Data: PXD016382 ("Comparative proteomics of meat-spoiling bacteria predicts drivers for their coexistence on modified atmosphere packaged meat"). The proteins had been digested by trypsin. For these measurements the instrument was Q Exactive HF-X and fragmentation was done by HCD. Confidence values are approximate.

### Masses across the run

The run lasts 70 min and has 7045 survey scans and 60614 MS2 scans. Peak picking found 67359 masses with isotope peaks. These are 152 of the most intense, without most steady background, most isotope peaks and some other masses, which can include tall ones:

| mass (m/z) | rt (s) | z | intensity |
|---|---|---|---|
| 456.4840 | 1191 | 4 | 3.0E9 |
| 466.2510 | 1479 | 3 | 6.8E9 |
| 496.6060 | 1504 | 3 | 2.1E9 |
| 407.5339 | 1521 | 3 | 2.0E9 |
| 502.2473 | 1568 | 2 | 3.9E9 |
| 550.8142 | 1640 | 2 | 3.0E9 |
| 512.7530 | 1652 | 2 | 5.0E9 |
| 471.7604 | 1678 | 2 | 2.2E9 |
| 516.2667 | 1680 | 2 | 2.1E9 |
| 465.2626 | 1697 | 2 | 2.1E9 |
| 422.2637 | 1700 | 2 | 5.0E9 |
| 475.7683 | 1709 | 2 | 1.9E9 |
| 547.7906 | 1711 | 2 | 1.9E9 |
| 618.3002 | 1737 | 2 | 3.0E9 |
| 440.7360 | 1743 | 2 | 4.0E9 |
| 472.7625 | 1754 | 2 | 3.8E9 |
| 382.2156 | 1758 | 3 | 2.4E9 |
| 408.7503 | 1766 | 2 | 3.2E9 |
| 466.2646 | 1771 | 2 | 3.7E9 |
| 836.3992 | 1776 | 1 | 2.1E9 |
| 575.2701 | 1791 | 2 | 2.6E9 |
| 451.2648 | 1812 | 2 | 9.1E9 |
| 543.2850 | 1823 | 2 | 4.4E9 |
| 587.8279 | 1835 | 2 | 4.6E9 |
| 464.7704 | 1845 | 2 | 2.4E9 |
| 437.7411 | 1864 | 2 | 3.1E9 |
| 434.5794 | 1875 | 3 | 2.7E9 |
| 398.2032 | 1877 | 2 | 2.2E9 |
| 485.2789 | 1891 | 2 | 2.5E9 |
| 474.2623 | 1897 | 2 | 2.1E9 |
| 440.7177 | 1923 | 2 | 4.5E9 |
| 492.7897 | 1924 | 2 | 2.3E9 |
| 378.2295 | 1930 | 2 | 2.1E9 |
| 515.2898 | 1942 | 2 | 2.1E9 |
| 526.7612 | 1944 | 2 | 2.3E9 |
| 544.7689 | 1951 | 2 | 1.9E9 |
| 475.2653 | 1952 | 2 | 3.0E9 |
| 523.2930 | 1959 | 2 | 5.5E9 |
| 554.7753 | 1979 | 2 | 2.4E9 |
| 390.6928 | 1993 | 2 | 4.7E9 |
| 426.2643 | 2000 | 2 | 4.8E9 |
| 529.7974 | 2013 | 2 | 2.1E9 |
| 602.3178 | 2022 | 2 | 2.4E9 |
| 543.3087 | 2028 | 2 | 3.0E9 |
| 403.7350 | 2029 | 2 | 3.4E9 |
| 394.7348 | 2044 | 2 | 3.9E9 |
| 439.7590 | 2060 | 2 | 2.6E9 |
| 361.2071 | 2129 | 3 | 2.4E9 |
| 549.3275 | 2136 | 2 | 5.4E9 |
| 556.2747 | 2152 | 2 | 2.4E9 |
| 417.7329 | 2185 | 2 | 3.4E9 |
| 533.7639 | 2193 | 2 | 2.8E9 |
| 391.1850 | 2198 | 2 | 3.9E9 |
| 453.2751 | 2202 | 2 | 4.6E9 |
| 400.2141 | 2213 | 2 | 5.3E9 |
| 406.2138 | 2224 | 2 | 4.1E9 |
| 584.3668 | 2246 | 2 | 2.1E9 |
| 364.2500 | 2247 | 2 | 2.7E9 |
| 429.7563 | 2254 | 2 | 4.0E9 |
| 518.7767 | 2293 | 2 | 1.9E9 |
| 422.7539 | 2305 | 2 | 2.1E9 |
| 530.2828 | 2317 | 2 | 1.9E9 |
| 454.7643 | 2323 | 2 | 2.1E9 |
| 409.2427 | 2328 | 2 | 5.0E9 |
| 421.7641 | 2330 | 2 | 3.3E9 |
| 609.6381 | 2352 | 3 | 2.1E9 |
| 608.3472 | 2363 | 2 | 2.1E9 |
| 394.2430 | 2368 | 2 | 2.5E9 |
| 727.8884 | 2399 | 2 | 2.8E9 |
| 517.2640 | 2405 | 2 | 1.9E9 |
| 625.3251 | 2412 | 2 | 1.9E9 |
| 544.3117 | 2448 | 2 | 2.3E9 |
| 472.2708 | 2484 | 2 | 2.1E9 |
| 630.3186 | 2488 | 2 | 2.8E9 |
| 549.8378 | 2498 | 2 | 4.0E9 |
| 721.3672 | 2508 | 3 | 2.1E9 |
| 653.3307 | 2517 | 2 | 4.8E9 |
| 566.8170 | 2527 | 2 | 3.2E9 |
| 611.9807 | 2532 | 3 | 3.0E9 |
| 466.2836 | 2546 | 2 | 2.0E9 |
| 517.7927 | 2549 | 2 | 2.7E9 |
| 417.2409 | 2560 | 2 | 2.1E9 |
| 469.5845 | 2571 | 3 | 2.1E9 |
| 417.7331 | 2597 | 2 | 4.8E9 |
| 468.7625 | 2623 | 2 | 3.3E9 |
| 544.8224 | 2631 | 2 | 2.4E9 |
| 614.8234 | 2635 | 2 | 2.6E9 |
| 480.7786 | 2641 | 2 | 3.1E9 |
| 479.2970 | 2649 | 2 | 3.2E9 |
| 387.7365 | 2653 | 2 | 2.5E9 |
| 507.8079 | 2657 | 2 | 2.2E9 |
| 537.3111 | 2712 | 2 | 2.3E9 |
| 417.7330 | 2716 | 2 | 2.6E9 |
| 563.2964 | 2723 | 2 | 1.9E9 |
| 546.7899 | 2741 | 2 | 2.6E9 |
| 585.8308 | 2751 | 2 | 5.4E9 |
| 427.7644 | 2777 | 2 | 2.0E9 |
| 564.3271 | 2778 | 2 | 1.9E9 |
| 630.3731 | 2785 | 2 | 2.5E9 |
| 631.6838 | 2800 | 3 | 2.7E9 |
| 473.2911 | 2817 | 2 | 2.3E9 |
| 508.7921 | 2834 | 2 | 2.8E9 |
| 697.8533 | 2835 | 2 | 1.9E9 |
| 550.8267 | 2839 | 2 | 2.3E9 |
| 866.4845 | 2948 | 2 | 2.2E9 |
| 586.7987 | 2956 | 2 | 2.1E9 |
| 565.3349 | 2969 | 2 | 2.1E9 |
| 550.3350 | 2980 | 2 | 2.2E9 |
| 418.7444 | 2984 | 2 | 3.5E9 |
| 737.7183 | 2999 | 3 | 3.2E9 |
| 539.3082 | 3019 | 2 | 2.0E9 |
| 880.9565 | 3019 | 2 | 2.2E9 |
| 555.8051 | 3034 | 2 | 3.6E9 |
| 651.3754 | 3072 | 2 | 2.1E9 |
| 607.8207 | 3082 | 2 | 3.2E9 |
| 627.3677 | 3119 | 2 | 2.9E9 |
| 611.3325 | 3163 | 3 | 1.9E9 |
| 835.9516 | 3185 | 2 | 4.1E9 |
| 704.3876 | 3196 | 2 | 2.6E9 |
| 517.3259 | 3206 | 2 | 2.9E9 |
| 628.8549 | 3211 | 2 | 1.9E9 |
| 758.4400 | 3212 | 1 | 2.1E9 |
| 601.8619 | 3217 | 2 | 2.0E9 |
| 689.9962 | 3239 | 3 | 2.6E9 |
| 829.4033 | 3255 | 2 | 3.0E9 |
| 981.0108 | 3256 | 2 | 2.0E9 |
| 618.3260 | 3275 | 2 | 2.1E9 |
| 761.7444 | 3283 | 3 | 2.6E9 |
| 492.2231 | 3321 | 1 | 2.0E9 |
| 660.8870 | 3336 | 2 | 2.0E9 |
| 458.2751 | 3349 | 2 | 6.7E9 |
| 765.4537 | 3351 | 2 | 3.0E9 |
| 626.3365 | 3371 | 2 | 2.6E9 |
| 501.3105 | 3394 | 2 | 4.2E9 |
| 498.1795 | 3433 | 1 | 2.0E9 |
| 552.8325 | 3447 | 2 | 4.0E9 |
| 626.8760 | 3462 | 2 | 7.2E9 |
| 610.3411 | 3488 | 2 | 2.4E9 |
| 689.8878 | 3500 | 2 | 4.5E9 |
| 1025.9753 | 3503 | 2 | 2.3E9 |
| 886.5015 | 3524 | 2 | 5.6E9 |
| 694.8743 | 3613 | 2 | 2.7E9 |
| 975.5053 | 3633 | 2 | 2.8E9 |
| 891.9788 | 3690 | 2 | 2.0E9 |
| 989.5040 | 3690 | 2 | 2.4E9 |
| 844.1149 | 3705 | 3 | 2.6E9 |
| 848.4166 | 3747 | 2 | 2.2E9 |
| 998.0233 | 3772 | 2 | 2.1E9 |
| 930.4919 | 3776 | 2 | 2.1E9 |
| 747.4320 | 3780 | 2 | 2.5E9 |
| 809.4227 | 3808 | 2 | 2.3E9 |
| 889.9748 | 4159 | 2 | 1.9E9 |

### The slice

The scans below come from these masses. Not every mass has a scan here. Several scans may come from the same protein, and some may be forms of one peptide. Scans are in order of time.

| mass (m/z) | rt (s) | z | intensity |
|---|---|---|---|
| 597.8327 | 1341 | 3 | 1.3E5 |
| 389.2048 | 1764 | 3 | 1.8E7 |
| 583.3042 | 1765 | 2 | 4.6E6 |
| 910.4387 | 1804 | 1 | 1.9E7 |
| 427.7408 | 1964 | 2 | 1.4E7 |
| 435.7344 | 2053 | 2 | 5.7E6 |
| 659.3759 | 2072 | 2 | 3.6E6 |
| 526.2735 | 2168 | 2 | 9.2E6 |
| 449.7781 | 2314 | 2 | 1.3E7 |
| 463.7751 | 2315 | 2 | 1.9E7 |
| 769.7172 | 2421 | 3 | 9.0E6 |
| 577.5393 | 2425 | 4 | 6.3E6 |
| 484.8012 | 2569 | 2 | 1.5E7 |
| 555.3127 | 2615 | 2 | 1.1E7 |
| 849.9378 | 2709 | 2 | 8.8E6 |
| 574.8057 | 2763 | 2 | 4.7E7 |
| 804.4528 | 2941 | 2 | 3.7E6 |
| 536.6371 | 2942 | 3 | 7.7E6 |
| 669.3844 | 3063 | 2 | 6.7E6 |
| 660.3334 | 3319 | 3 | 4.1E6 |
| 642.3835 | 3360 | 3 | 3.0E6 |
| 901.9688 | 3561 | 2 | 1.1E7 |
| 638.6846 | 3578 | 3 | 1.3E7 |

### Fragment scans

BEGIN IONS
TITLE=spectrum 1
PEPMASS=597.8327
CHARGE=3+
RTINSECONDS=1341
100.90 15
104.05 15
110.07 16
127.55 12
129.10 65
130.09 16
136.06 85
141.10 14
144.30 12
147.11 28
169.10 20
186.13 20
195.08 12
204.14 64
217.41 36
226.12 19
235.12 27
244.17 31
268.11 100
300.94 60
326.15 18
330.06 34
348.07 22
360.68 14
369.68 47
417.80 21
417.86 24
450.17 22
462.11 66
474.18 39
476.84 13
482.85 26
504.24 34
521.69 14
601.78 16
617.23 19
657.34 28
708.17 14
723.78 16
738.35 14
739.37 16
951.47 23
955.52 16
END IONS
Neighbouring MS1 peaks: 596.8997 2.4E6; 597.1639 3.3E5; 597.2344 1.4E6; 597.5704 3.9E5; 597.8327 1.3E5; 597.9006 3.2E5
Rank 1: unidentified

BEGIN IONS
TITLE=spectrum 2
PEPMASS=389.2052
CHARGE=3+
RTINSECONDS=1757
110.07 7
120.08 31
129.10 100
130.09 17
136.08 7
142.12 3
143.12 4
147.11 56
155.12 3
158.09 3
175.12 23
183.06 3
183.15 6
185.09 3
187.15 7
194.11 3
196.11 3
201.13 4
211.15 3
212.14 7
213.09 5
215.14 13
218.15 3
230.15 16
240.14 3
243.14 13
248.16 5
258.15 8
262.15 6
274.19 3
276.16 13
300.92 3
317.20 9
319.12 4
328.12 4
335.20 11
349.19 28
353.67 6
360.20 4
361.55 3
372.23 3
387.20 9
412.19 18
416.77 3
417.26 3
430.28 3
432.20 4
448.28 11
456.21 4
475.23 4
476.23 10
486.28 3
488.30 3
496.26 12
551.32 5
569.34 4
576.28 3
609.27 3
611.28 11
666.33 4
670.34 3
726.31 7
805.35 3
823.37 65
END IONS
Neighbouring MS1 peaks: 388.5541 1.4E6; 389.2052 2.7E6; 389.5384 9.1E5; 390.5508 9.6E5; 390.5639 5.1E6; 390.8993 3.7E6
Rank 1: LTKPDDFSSR, very strong
Peaks accounted for: 823.37 [y7], 120.08 [imm. F], 349.19 [y3], 175.12 [y1], 412.19 [y7 2+], 215.14 [b2], 496.26 [y4], 611.28 [y5], 476.23 [y8 2+], 726.31 [y6], 187.15 [a2], 262.15 [y2], 328.12 [int. PDD], 456.21 [int. KPDD], 670.34 [b6], 805.35 [y7-H2O], 158.09 [y1-NH3]
Likely interfering peptide: RIFATTDANR, 3+, precursor 388.88. Ions: 360.20 [y3], 417.26 [b3], 475.23 [y4], 488.30 [b4]

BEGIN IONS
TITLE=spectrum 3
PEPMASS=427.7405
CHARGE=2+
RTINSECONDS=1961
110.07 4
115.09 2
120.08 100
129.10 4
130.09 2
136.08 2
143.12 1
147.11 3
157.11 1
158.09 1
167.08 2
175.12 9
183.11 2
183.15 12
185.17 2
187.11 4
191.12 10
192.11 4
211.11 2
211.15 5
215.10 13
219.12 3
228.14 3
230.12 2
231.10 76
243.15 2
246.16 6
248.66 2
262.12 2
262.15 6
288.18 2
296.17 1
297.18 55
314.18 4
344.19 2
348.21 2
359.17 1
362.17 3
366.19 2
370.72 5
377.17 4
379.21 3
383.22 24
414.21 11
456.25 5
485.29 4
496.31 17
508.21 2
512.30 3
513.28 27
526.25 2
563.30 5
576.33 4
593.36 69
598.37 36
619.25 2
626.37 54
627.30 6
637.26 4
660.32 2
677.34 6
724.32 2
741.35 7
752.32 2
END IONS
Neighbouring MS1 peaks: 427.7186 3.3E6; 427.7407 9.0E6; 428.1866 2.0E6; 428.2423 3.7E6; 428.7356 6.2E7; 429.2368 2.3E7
Rank 1: GGFPLHAR, very strong
Peaks accounted for: 120.08 [imm. F], 593.36 [y5], 297.18 [y5 2+], 383.22 [y3], 496.31 [y4], 183.15 [int. PL-CO], 175.12 [y1], 246.16 [y2], 370.72 [y6 2+], 211.15 [int. PL], 110.07 [imm. H], 576.33 [y5-NH3], 248.66 [y4 2+], 366.19 [y3-NH3], 262.12 [b3], 158.09 [y1-NH3], 157.11 [y1-H2O]
Likely interfering peptide: INTM(ox)FGR, 2+, precursor 427.72. Ions: 228.14 [b2], 379.21 [y3], 526.25 [y4], 627.30 [y5], 741.35 [y6]

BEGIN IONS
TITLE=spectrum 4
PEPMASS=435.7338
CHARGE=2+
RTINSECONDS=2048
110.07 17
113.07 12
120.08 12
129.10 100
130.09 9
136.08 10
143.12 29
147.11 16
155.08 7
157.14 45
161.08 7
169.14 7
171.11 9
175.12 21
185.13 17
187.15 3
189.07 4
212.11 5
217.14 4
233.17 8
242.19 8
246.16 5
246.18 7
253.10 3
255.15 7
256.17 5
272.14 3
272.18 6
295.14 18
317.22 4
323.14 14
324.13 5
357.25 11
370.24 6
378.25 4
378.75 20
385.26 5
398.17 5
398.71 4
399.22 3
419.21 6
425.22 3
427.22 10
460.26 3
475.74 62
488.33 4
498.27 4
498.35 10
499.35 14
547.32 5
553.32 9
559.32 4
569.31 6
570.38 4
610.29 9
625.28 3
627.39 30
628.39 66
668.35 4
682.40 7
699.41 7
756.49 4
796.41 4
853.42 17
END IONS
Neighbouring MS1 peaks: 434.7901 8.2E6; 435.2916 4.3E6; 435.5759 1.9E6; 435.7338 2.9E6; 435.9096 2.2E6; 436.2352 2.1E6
Rank 1: GMLAHDVK, moderate
Peaks accounted for: 129.10 [y1-H2O], 110.07 [imm. H], 147.11 [y1], 427.22 [p-NH3 2+], 130.09 [y1-NH3], 161.08 [a2], 682.40 [y6], 246.18 [y2], 569.31 [y5], 796.41 [y7-NH3], 189.07 [b2], 398.71 [y7-NH3 2+], 498.27 [y4], 625.28 [b6]

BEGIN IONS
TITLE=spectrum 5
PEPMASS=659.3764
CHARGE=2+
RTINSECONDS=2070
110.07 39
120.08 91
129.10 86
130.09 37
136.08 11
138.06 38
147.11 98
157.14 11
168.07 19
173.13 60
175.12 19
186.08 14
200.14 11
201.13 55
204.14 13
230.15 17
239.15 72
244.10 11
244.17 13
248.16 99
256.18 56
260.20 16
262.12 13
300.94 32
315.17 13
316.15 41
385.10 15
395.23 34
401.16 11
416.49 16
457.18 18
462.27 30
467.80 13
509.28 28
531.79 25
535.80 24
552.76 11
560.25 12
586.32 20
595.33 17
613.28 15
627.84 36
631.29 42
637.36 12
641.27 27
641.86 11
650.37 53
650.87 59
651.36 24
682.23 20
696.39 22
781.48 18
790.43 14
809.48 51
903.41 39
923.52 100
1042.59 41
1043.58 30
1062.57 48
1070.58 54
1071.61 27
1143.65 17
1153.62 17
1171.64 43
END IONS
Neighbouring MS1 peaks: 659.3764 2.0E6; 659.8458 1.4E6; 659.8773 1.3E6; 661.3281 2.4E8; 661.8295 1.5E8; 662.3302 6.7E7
Rank 1: VRPNQTLNFTK, very strong
Peaks accounted for: 923.52 [b8], 248.16 [y2], 147.11 [y1], 120.08 [imm. F], 129.10 [y1-H2O], 239.15 [b2-NH3], 650.87 [p-NH3 2+], 256.18 [b2], 1070.58 [b9], 650.37 [p-H2O 2+], 809.48 [b7], 1062.57 [y9], 1171.64 [b10], 1042.59 [a9], 130.09 [y1-NH3], 395.23 [y3], 462.27 [b8 2+], 509.28 [y4], 531.79 [y9 2+], 535.80 [b9 2+], 696.39 [b6], 586.32 [b10 2+], 781.48 [a7], 230.15 [y2-H2O], 1153.62 [b10-H2O], 1143.65 [a10], 595.33 [b5], 262.12 [int. NF]

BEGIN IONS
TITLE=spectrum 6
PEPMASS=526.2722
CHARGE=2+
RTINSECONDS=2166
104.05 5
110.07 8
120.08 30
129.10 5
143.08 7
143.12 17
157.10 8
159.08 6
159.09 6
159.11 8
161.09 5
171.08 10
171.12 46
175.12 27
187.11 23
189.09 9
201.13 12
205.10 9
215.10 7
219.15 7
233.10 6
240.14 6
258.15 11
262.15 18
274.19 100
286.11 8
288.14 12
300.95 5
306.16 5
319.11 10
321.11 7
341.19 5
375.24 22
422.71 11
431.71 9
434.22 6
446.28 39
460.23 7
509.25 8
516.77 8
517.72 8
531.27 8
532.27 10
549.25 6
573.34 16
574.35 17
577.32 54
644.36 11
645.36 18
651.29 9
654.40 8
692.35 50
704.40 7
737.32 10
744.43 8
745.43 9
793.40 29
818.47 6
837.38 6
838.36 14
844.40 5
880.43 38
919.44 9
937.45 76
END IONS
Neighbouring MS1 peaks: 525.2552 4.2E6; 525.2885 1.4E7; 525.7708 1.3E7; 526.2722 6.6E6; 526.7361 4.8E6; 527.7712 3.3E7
Rank 1: LGSTDMAISR isolated at M+1, very strong
Peaks accounted for: 937.45 [y9], 577.32 [y5], 692.35 [y6], 171.12 [b2], 446.28 [y4], 880.43 [y8], 793.40 [y7], 175.12 [y1], 375.24 [y3], 262.15 [y2], 143.12 [a2], 201.13 [int. IS], 258.15 [b3], 171.08 [int. ST-H2O], 919.44 [y9-H2O], 431.71 [y8-H2O 2+], 189.09 [int. ST], 516.77 [p-H2O 2+], 460.23 [y9-H2O 2+], 240.14 [b3-H2O], 341.19 [b4-H2O], 104.05 [imm. M], 161.09 [int. ST-CO]

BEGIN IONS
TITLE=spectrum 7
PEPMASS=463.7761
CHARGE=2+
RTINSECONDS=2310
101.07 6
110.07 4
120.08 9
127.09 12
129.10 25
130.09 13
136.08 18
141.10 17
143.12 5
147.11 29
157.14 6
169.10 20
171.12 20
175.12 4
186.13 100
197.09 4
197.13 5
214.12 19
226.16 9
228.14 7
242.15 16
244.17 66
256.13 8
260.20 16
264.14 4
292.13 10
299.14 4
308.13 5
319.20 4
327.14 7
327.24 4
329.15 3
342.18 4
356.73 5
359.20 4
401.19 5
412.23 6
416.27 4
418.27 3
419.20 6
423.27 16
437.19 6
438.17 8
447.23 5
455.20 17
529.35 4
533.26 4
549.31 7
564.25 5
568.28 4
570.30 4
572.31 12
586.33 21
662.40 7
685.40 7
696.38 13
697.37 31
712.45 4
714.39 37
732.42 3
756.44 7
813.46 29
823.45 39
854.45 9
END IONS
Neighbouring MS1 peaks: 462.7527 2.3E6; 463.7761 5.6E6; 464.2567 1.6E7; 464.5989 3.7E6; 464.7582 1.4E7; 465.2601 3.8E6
Rank 1: LGAINVDPK, very strong
Peaks accounted for: 244.17 [y2], 147.11 [y1], 813.46 [y8], 129.10 [y1-H2O], 171.12 [b2], 242.15 [b3], 130.09 [y1-NH3], 572.31 [y5], 226.16 [y2-H2O], 685.40 [y6], 756.44 [y7], 143.12 [a2], 359.20 [y3], 329.15 [int. NVD]
Likely interfering peptide: NVQYYLK, 2+, precursor 464.25. Ions: 214.12 [b2], 260.20 [y2], 342.18 [b3], 423.27 [y3], 586.33 [y4], 714.39 [y5]

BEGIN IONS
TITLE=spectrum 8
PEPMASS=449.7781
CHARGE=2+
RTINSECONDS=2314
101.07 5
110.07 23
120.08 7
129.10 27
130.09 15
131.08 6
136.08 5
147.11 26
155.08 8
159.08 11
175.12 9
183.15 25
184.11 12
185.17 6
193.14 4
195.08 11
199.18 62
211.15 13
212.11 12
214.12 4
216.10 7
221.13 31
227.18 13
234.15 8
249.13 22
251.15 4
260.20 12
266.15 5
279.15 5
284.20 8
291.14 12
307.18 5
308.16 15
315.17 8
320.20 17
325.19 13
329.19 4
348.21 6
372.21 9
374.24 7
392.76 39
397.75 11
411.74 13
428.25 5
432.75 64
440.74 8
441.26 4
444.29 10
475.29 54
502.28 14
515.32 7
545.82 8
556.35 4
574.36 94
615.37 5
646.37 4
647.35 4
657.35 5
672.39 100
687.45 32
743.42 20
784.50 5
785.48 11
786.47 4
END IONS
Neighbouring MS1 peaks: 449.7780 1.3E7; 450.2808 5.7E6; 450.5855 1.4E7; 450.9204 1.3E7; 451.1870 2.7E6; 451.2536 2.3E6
Rank 1: NPLVTNLK, very strong
Peaks accounted for: 574.36 [y5], 475.29 [y4], 392.76 [y7 2+], 687.45 [y6], 129.10 [y1-H2O], 147.11 [y1], 308.16 [b3-NH3], 130.09 [y1-NH3], 325.19 [b3], 184.11 [a2], 260.20 [y2], 212.11 [b2], 195.08 [b2-NH3], 315.17 [int. VTN], 374.24 [y3], 784.50 [y7], 428.25 [int. LVTN], 307.18 [b3-H2O], 556.35 [y5-H2O], 441.26 [p-NH3 2+], 329.19 [int. TNL]
Likely interfering peptide: LIGLQAQR, 2+, precursor 449.78. Ions: 175.12 [y1], 227.18 [b2], 284.20 [b3], 502.28 [y4], 615.37 [y5], 672.39 [y6]

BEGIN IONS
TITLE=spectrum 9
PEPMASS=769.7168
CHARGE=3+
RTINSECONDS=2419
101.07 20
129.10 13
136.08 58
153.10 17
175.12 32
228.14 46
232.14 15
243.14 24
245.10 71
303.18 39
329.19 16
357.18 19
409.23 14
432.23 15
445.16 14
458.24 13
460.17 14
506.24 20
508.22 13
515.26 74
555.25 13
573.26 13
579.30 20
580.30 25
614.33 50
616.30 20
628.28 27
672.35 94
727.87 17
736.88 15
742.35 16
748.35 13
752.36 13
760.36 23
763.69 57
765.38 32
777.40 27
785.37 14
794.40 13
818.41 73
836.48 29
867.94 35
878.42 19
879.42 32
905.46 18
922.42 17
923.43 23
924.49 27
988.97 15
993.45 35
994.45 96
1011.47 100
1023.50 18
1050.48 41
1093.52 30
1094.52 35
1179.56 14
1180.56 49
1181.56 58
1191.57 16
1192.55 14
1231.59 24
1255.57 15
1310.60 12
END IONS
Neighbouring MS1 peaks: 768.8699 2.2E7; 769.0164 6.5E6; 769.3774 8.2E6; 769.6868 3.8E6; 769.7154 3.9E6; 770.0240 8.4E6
Rank 1: DGTGELVYEPSGHEPHVIAGSR, strong
Peaks accounted for: 672.35 [y13 2+], 818.41 [y15 2+], 136.08 [imm. Y], 867.94 [y16 2+], 175.12 [y1], 836.48 [y8], 924.49 [y17 2+], 580.30 [y11 2+], 1023.50 [b20 2+], 727.87 [y14-H2O 2+], 329.19 [int. IAGS], 736.88 [y14 2+], 460.17 [b5], 508.22 [int. PSGHE], 555.25 [b6-H2O], 573.26 [b6]
Likely interfering peptide: GGLESVDNGQFEGAR, 2+, precursor 768.37. Ions: 228.14 [b3], 303.18 [y3], 357.18 [b4], 579.30 [y5], 878.42 [y8], 993.45 [y9], 1179.56 [y11]

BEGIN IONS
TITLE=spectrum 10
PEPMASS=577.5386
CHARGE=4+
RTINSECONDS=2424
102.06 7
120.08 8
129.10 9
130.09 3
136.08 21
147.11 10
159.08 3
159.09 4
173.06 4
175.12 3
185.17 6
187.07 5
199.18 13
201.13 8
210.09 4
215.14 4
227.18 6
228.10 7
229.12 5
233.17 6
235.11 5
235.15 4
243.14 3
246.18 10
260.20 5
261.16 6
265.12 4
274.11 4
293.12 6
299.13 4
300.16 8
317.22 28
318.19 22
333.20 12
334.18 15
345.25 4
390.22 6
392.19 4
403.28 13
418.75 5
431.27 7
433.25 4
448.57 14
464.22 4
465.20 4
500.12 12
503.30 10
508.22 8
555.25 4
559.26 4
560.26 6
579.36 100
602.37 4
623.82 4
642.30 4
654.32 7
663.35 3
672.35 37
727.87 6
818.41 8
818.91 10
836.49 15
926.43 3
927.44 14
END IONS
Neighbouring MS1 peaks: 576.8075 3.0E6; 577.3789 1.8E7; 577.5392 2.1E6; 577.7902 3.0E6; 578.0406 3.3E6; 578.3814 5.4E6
Same neutral mass as scan 9, at another charge and at about the same time. Recurring here: scan 9's y1, y8, y13 2+ and y15 2+.
Rank 1: DGTGELVYEPSGHEPHVIAGSR, strong
Peaks accounted for: 672.35 [y13 2+], 136.08 [imm. Y], 836.49 [y8], 448.57 [y13 3+], 503.30 [y5], 818.91 [y15 2+ M+1], 818.41 [y15 2+], 300.16 [int. GEL], 508.22 [int. PSGHE], 654.32 [b7-H2O], 102.06 [imm. E], 390.22 [y4], 727.87 [y14-H2O 2+], 418.75 [y8 2+], 623.82 [y12 2+], 392.19 [int. VYE], 555.25 [b6-H2O], 274.11 [b3], 602.37 [y6], 173.06 [b2], 175.12 [y1], 663.35 [y13-H2O 2+]

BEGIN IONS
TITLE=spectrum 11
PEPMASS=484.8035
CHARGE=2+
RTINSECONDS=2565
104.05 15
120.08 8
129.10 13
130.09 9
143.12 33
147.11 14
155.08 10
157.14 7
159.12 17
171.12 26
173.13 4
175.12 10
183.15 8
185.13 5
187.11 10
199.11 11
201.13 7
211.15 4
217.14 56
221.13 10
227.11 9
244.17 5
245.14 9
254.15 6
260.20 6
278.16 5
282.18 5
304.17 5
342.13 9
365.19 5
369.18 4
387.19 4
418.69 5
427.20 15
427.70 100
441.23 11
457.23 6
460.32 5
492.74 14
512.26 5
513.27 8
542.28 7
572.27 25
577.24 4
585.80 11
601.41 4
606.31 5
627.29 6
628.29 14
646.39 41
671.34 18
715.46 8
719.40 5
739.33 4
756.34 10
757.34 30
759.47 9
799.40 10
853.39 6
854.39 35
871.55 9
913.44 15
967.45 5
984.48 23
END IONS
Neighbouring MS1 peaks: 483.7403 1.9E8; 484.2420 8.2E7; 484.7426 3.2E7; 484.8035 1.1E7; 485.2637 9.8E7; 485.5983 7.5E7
Rank 1: PGVNTVILR, moderate
Peaks accounted for: 155.08 [b2], 175.12 [y1], 871.55 [y8], 715.46 [y6], 254.15 [b3], 601.41 [y5]

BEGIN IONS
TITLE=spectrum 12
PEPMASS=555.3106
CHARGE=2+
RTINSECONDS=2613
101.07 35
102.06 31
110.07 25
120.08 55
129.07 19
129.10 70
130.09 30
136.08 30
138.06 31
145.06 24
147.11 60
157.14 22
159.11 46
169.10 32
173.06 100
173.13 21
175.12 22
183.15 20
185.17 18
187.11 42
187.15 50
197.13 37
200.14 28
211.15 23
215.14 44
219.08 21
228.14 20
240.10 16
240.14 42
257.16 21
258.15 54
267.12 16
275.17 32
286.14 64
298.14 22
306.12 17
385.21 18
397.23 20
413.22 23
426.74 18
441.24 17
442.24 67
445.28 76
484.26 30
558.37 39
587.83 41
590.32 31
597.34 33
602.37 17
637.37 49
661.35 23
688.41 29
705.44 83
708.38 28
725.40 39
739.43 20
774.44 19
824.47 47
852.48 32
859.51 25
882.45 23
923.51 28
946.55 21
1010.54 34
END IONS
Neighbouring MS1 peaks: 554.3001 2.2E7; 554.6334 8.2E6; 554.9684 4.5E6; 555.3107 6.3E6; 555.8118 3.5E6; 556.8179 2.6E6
Rank 1: VSAM(ox)FIGIQK, very strong
Peaks accounted for: 705.44 [y6], 445.28 [y4], 129.10 [y1-H2O], 147.11 [y1], 120.08 [imm. F], 258.15 [b3], 159.11 [a2], 187.11 [b2], 240.14 [b3-H2O], 558.37 [y5], 101.07 [imm. Q], 1010.54 [y9], 852.48 [y7], 275.17 [y2], 169.10 [b2-H2O], 130.09 [y1-NH3], 688.41 [y6-NH3], 923.51 [y8], 859.51 [y8-CH4SO], 946.55 [y9-CH4SO], 257.16 [y2-H2O], 426.74 [y7 2+], 306.12 [int. SAM(ox)]

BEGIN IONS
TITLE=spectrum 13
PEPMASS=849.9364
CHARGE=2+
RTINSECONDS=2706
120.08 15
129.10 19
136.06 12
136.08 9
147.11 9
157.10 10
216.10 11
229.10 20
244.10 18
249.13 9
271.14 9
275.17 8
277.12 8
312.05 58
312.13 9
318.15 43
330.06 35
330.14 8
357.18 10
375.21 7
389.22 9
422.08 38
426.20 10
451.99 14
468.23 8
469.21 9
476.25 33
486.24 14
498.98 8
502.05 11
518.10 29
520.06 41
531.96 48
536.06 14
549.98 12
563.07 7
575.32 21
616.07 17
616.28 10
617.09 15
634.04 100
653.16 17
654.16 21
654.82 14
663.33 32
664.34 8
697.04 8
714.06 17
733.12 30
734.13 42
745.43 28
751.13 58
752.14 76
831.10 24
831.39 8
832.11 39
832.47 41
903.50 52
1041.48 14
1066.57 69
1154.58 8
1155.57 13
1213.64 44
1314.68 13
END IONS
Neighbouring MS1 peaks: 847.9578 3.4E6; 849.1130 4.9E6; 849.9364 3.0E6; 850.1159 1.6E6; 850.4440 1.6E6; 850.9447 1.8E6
Rank 1: GVNNTFYASGIVSNGAK, very strong
Peaks accounted for: 1066.57 [y11], 903.50 [y10], 1213.64 [y12], 476.25 [y5], 745.43 [y8], 575.32 [y6], 129.10 [a2], 120.08 [imm. F], 486.24 [b5], 1314.68 [y13], 216.10 [int. ASG], 616.28 [b6-NH3], 157.10 [b2], 147.11 [y1], 389.22 [y4], 271.14 [b3], 136.08 [imm. Y], 312.13 [int. NNT-H2O], 469.21 [b5-NH3], 330.14 [int. NNT], 468.23 [b5-H2O], 275.17 [y3]

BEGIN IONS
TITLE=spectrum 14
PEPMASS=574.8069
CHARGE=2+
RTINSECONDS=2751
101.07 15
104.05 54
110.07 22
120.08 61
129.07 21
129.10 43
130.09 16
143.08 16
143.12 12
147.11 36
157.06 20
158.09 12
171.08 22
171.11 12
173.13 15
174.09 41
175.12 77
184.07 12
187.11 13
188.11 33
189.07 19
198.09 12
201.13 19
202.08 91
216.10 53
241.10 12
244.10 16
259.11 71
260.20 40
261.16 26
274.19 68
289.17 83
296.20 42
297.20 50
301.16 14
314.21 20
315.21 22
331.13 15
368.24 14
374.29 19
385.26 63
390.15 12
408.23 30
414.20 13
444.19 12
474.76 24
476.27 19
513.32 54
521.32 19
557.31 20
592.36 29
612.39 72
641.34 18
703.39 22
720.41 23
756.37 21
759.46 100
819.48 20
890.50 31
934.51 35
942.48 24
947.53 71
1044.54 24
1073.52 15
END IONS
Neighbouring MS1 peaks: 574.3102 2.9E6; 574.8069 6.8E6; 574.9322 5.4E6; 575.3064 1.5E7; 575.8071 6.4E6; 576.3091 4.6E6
Rank 1: NSGMFVQPLR, very strong
Peaks accounted for: 759.46 [y6], 202.08 [b2], 175.12 [y1], 612.39 [y5], 947.53 [y8], 259.11 [b3], 385.26 [y3], 120.08 [imm. F], 513.32 [y4], 104.05 [imm. M], 174.09 [a2], 890.50 [y7], 189.07 [int. GM], 101.07 [imm. Q], 368.24 [y3-NH3], 184.07 [b2-H2O], 241.10 [b3-H2O], 390.15 [b4], 158.09 [y1-NH3]
Likely interfering peptide: NTDVQALFNK, 2+, precursor 575.30. Ions: 147.11 [y1], 216.10 [b2], 261.16 [y2], 331.13 [b3], 408.23 [y3], 521.32 [y4], 592.36 [y5], 720.41 [y6], 819.48 [y7], 934.51 [y8]

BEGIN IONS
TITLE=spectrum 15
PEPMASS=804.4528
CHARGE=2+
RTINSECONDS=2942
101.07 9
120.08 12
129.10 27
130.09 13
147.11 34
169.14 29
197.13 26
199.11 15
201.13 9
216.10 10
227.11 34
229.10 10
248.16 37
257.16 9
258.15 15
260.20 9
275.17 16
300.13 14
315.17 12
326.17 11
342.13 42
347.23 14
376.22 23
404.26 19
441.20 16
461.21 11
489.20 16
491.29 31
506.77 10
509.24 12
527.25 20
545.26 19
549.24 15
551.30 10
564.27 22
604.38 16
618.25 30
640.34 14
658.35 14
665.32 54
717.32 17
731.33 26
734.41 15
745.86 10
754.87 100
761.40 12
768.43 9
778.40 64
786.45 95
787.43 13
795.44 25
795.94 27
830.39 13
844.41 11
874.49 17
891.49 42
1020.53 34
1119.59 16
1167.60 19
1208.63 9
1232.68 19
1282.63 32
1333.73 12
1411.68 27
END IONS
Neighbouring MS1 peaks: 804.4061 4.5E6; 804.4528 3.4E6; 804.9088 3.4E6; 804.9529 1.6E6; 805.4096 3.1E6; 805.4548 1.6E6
Rank 1: NRYDVLISSALTQK, very strong
Peaks accounted for: 147.11 [y1], 795.94 [p-NH3 2+], 129.10 [y1-H2O], 376.22 [y3], 1232.68 [b11], 874.49 [b7], 1119.59 [b10], 275.17 [y2], 258.15 [y2-NH3], 734.41 [y7], 549.24 [b4], 130.09 [y1-NH3], 761.40 [b6], 1333.73 [b12], 551.30 [b10-H2O 2+], 257.16 [y2-H2O], 101.07 [imm. Q]
Likely interfering peptide: VPEDFEIITSNDTK, 2+, precursor 804.41. Ions: 197.13 [b2], 248.16 [y2], 326.17 [b3], 441.20 [b4], 564.27 [y5], 665.32 [y6], 717.32 [b6], 778.40 [y7], 891.49 [y8], 1020.53 [y9], 1167.60 [y10], 1282.63 [y11], 1411.68 [y12]

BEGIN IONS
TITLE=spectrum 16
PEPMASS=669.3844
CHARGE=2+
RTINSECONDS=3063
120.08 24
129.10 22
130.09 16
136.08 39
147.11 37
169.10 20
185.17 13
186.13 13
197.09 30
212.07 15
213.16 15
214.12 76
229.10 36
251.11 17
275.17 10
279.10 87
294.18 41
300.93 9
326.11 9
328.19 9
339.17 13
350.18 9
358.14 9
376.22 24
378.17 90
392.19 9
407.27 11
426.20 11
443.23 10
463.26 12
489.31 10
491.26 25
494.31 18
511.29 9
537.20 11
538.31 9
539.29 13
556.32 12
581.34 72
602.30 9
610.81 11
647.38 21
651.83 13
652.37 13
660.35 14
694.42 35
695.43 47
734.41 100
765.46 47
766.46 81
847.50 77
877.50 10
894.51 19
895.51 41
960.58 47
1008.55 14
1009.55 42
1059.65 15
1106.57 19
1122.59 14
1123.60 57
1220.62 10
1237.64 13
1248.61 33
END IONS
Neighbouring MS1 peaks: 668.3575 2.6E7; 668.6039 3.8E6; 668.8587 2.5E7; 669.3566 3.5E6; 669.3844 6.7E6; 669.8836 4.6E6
Compared with scan 15, the neutral mass is about 270.14 Da lighter. Recurring here: scan 15's y1, y2, y3 and y7. Moved by the same mass: scan 15's b4 to 279.10 (b2 here), b6 to 491.26 (b4 here).
Rank 1: YDVLISSALTQK, strong
Peaks accounted for: 734.41 [y7], 378.17 [b3], 279.10 [b2], 847.50 [y8], 960.58 [y9], 136.08 [imm. Y], 147.11 [y1], 491.26 [b4], 376.22 [y3], 129.10 [y1-H2O], 647.38 [y6], 251.11 [a2], 130.09 [y1-NH3], 1059.65 [y10], 463.26 [a4], 489.31 [y4], 275.17 [y2], 350.18 [a3], 328.19 [int. DVL]
Likely interfering peptide: VNNNEAISSLFK, 2+, precursor 668.36. Ions: 214.12 [b2], 294.18 [y2], 407.27 [y3], 494.31 [y4], 581.34 [y5], 694.42 [y6], 765.46 [y7], 894.51 [y8], 1008.55 [y9]

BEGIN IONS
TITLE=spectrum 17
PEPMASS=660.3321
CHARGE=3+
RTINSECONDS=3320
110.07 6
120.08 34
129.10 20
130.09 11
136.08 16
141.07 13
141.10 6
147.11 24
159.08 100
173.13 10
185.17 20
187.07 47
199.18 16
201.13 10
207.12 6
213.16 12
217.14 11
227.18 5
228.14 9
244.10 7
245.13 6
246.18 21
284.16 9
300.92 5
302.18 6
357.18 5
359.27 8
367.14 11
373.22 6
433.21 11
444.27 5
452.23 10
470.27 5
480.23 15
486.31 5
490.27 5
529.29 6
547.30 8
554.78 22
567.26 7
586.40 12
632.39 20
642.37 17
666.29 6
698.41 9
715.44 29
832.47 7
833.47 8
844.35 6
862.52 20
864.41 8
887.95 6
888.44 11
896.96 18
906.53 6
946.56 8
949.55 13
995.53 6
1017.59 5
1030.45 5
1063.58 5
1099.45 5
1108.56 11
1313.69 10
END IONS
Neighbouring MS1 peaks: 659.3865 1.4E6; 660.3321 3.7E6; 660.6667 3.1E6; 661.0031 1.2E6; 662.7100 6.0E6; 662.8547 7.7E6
Rank 1: DAGN(deam)GHISYNSFENLIVK, strong
Peaks accounted for: 159.08 [a2], 187.07 [b2], 120.08 [imm. F], 715.44 [y6], 147.11 [y1], 246.18 [y2], 129.10 [y1-H2O], 862.52 [y7], 185.17 [int. IV-CO], 896.96 [y16 2+], 199.18 [int. LI-CO], 136.08 [imm. Y], 949.55 [y8], 586.40 [y5], 213.16 [int. IV], 888.44 [y16-NH3 2+], 130.09 [y1-NH3], 367.14 [int. GN(deam)GH], 1313.69 [y11], 173.13 [int. IS-CO], 201.13 [int. IS], 228.14 [int. NL], 359.27 [y3], 244.10 [b3], 887.95 [y16-H2O 2+], 110.07 [imm. H], 666.29 [b7], 1030.45 [b10], 1063.58 [y9], 227.18 [int. LI], 470.27 [int. ENLI], 1099.45 [b11-H2O], 357.18 [int. ENL]

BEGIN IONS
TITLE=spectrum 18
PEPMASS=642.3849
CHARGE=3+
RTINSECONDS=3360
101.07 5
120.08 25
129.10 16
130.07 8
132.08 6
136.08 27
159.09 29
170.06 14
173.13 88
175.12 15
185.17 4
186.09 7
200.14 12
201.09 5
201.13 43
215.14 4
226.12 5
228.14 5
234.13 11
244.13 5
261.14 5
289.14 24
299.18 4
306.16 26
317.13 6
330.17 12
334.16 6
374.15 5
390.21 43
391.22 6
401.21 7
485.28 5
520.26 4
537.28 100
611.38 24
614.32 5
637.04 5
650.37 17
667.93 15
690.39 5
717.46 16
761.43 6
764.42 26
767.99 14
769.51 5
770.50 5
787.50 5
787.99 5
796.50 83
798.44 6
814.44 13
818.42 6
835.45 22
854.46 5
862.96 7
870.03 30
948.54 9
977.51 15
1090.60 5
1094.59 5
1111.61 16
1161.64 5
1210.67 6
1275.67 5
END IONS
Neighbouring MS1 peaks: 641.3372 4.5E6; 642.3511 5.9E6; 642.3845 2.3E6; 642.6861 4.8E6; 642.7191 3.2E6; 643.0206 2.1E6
Rank 1: WFGTVIPRPGVNTVILR, very strong
Peaks accounted for: 796.50 [y15 2+], 870.03 [y16 2+], 159.09 [imm. W], 306.16 [a2], 120.08 [imm. F], 611.38 [y11 2+], 717.46 [y13 2+], 667.93 [y12 2+], 175.12 [y1], 767.99 [y14 2+], 334.16 [b2], 787.99 [y15-NH3 2+], 1094.59 [b10-NH3]
Likely interfering peptide: SLEAADKVYLANIFGSAR, 3+, precursor 642.35. Ions: 201.13 [b2], 330.17 [b3], 390.21 [y4], 401.21 [b4], 537.28 [y5], 650.37 [y6], 764.42 [y7], 814.44 [b8], 835.45 [y8], 948.54 [y9], 977.51 [b9], 1090.60 [b10], 1111.61 [y10], 1161.64 [b11], 1210.67 [y11], 1275.67 [b12]

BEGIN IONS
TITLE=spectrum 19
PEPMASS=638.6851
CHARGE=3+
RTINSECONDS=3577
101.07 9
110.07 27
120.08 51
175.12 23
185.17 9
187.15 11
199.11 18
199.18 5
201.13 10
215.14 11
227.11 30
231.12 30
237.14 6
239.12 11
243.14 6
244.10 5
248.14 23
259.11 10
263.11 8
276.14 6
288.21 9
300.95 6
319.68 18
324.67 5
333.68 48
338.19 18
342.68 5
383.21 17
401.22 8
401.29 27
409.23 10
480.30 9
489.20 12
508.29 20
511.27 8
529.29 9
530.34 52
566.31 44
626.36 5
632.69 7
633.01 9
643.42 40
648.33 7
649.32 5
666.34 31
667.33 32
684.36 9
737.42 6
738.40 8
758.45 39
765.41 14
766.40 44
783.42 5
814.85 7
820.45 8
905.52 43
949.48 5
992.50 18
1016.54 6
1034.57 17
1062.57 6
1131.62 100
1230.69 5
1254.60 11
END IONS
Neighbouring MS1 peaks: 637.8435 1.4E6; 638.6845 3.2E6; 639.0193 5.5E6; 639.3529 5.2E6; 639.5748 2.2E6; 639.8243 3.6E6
Rank 1: QFGLTHVPEFDIELIR, very strong
Peaks accounted for: 1131.62 [y9], 530.34 [y4], 120.08 [imm. F], 333.68 [b6-H2O 2+], 566.31 [y9 2+], 766.40 [b7-NH3], 905.52 [y7], 643.42 [y5], 758.45 [y6], 667.33 [b6-NH3], 666.34 [b6-H2O], 227.11 [int. PE], 401.29 [y3], 110.07 [imm. H], 175.12 [y1], 248.14 [a2], 338.19 [int. THV], 199.11 [int. PE-CO], 992.50 [b9-NH3], 1034.57 [y8], 383.21 [b7-H2O 2+], 765.41 [b7-H2O], 489.20 [int. PEFD], 239.12 [int. TH], 187.15 [int. LT-CO], 215.14 [int. LT], 1254.60 [b11-NH3], 409.23 [int. GLTH], 259.11 [b2-NH3], 529.29 [b5-H2O], 288.21 [y2], 684.36 [b6], 633.01 [p-NH3 3+], 101.07 [a1], 263.11 [int. FD], 632.69 [p-H2O 3+], 237.14 [int. HV], 243.14 [int. IE], 276.14 [b2], 342.68 [b6 2+], 783.42 [b7], 1230.69 [y10]

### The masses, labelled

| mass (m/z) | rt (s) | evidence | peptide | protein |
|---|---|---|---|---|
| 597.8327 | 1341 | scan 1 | unknown | - |
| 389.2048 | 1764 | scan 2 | LTKPDDFSSR | Nitrogen regulatory protein P-II (A0ABM9V5N9) |
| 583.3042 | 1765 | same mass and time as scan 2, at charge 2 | LTKPDDFSSR | Nitrogen regulatory protein P-II (A0ABM9V5N9) |
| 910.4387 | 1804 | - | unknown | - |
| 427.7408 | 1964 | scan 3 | GGFPLHAR | Nitrogen regulatory protein P-II (A0ABM9V5N9) |
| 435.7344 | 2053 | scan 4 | GMLAHDVK (uncertain) | Putative hemin transport system permease protein HrtB (A0AB35FZY4), if the peptide is right |
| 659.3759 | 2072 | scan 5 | VRPNQTLNFTK | Nitrogen regulatory protein P-II (A0ABM9V5N9) |
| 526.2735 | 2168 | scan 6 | LGSTDMAISR isolated at M+1 | Nitrogen regulatory protein P-II (A0ABM9V5N9) |
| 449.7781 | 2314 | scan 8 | NPLVTNLK | Nitrogen regulatory protein P-II (A0ABM9V5N9) |
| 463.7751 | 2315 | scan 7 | LGAINVDPK | Nitrogen regulatory protein P-II (A0ABM9V5N9) |
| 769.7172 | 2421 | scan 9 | DGTGELVYEPSGHEPHVIAGSR | Nitrogen regulatory protein P-II (A0ABM9V5N9) |
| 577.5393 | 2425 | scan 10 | DGTGELVYEPSGHEPHVIAGSR | Nitrogen regulatory protein P-II (A0ABM9V5N9) |
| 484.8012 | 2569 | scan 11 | PGVNTVILR (uncertain) | Nitrogen regulatory protein P-II (A0ABM9V5N9), if the peptide is right |
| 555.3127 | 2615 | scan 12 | VSAM(ox)FIGIQK | Putative hemin transport system permease protein HrtB (A0AB35FZY4) |
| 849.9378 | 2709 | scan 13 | GVNNTFYASGIVSNGAK | Putative hemin transport system permease protein HrtB (A0AB35FZY4) |
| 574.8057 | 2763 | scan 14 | NSGMFVQPLR | Nitrogen regulatory protein P-II (A0ABM9V5N9) |
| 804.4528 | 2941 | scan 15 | NRYDVLISSALTQK | Putative hemin transport system permease protein HrtB (A0AB35FZY4) |
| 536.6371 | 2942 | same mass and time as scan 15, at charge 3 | NRYDVLISSALTQK | Putative hemin transport system permease protein HrtB (A0AB35FZY4) |
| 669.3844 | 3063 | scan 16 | YDVLISSALTQK | Putative hemin transport system permease protein HrtB (A0AB35FZY4) |
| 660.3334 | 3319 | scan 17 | DAGN(deam)GHISYNSFENLIVK | Nitrogen regulatory protein P-II (A0ABM9V5N9) |
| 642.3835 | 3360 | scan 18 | WFGTVIPRPGVNTVILR | Nitrogen regulatory protein P-II (A0ABM9V5N9) |
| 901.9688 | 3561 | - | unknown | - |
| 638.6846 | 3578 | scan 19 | QFGLTHVPEFDIELIR | Nitrogen regulatory protein P-II (A0ABM9V5N9) |

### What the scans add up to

- Scans 2, 3, 5, 6, 7, 8, 9, 10, 14, 17, 18 and 19: 11 peptides of Nitrogen regulatory protein P-II (C122C_0011, A0ABM9V5N9). These scans cover residues 112-121, 139-149, 253-282, 308-325, 367-382, 517-544, 554-562 and 589-605 of its 618 residues. Scan 11 may belong here too.
- Scans 12, 13, 15 and 16: 4 peptides of Putative hemin transport system permease protein HrtB (KII88_06095, A0AB35FZY4). These scans cover residues 101-110, 128-141 and 187-203 of its 351 residues. Scan 4 may belong here too.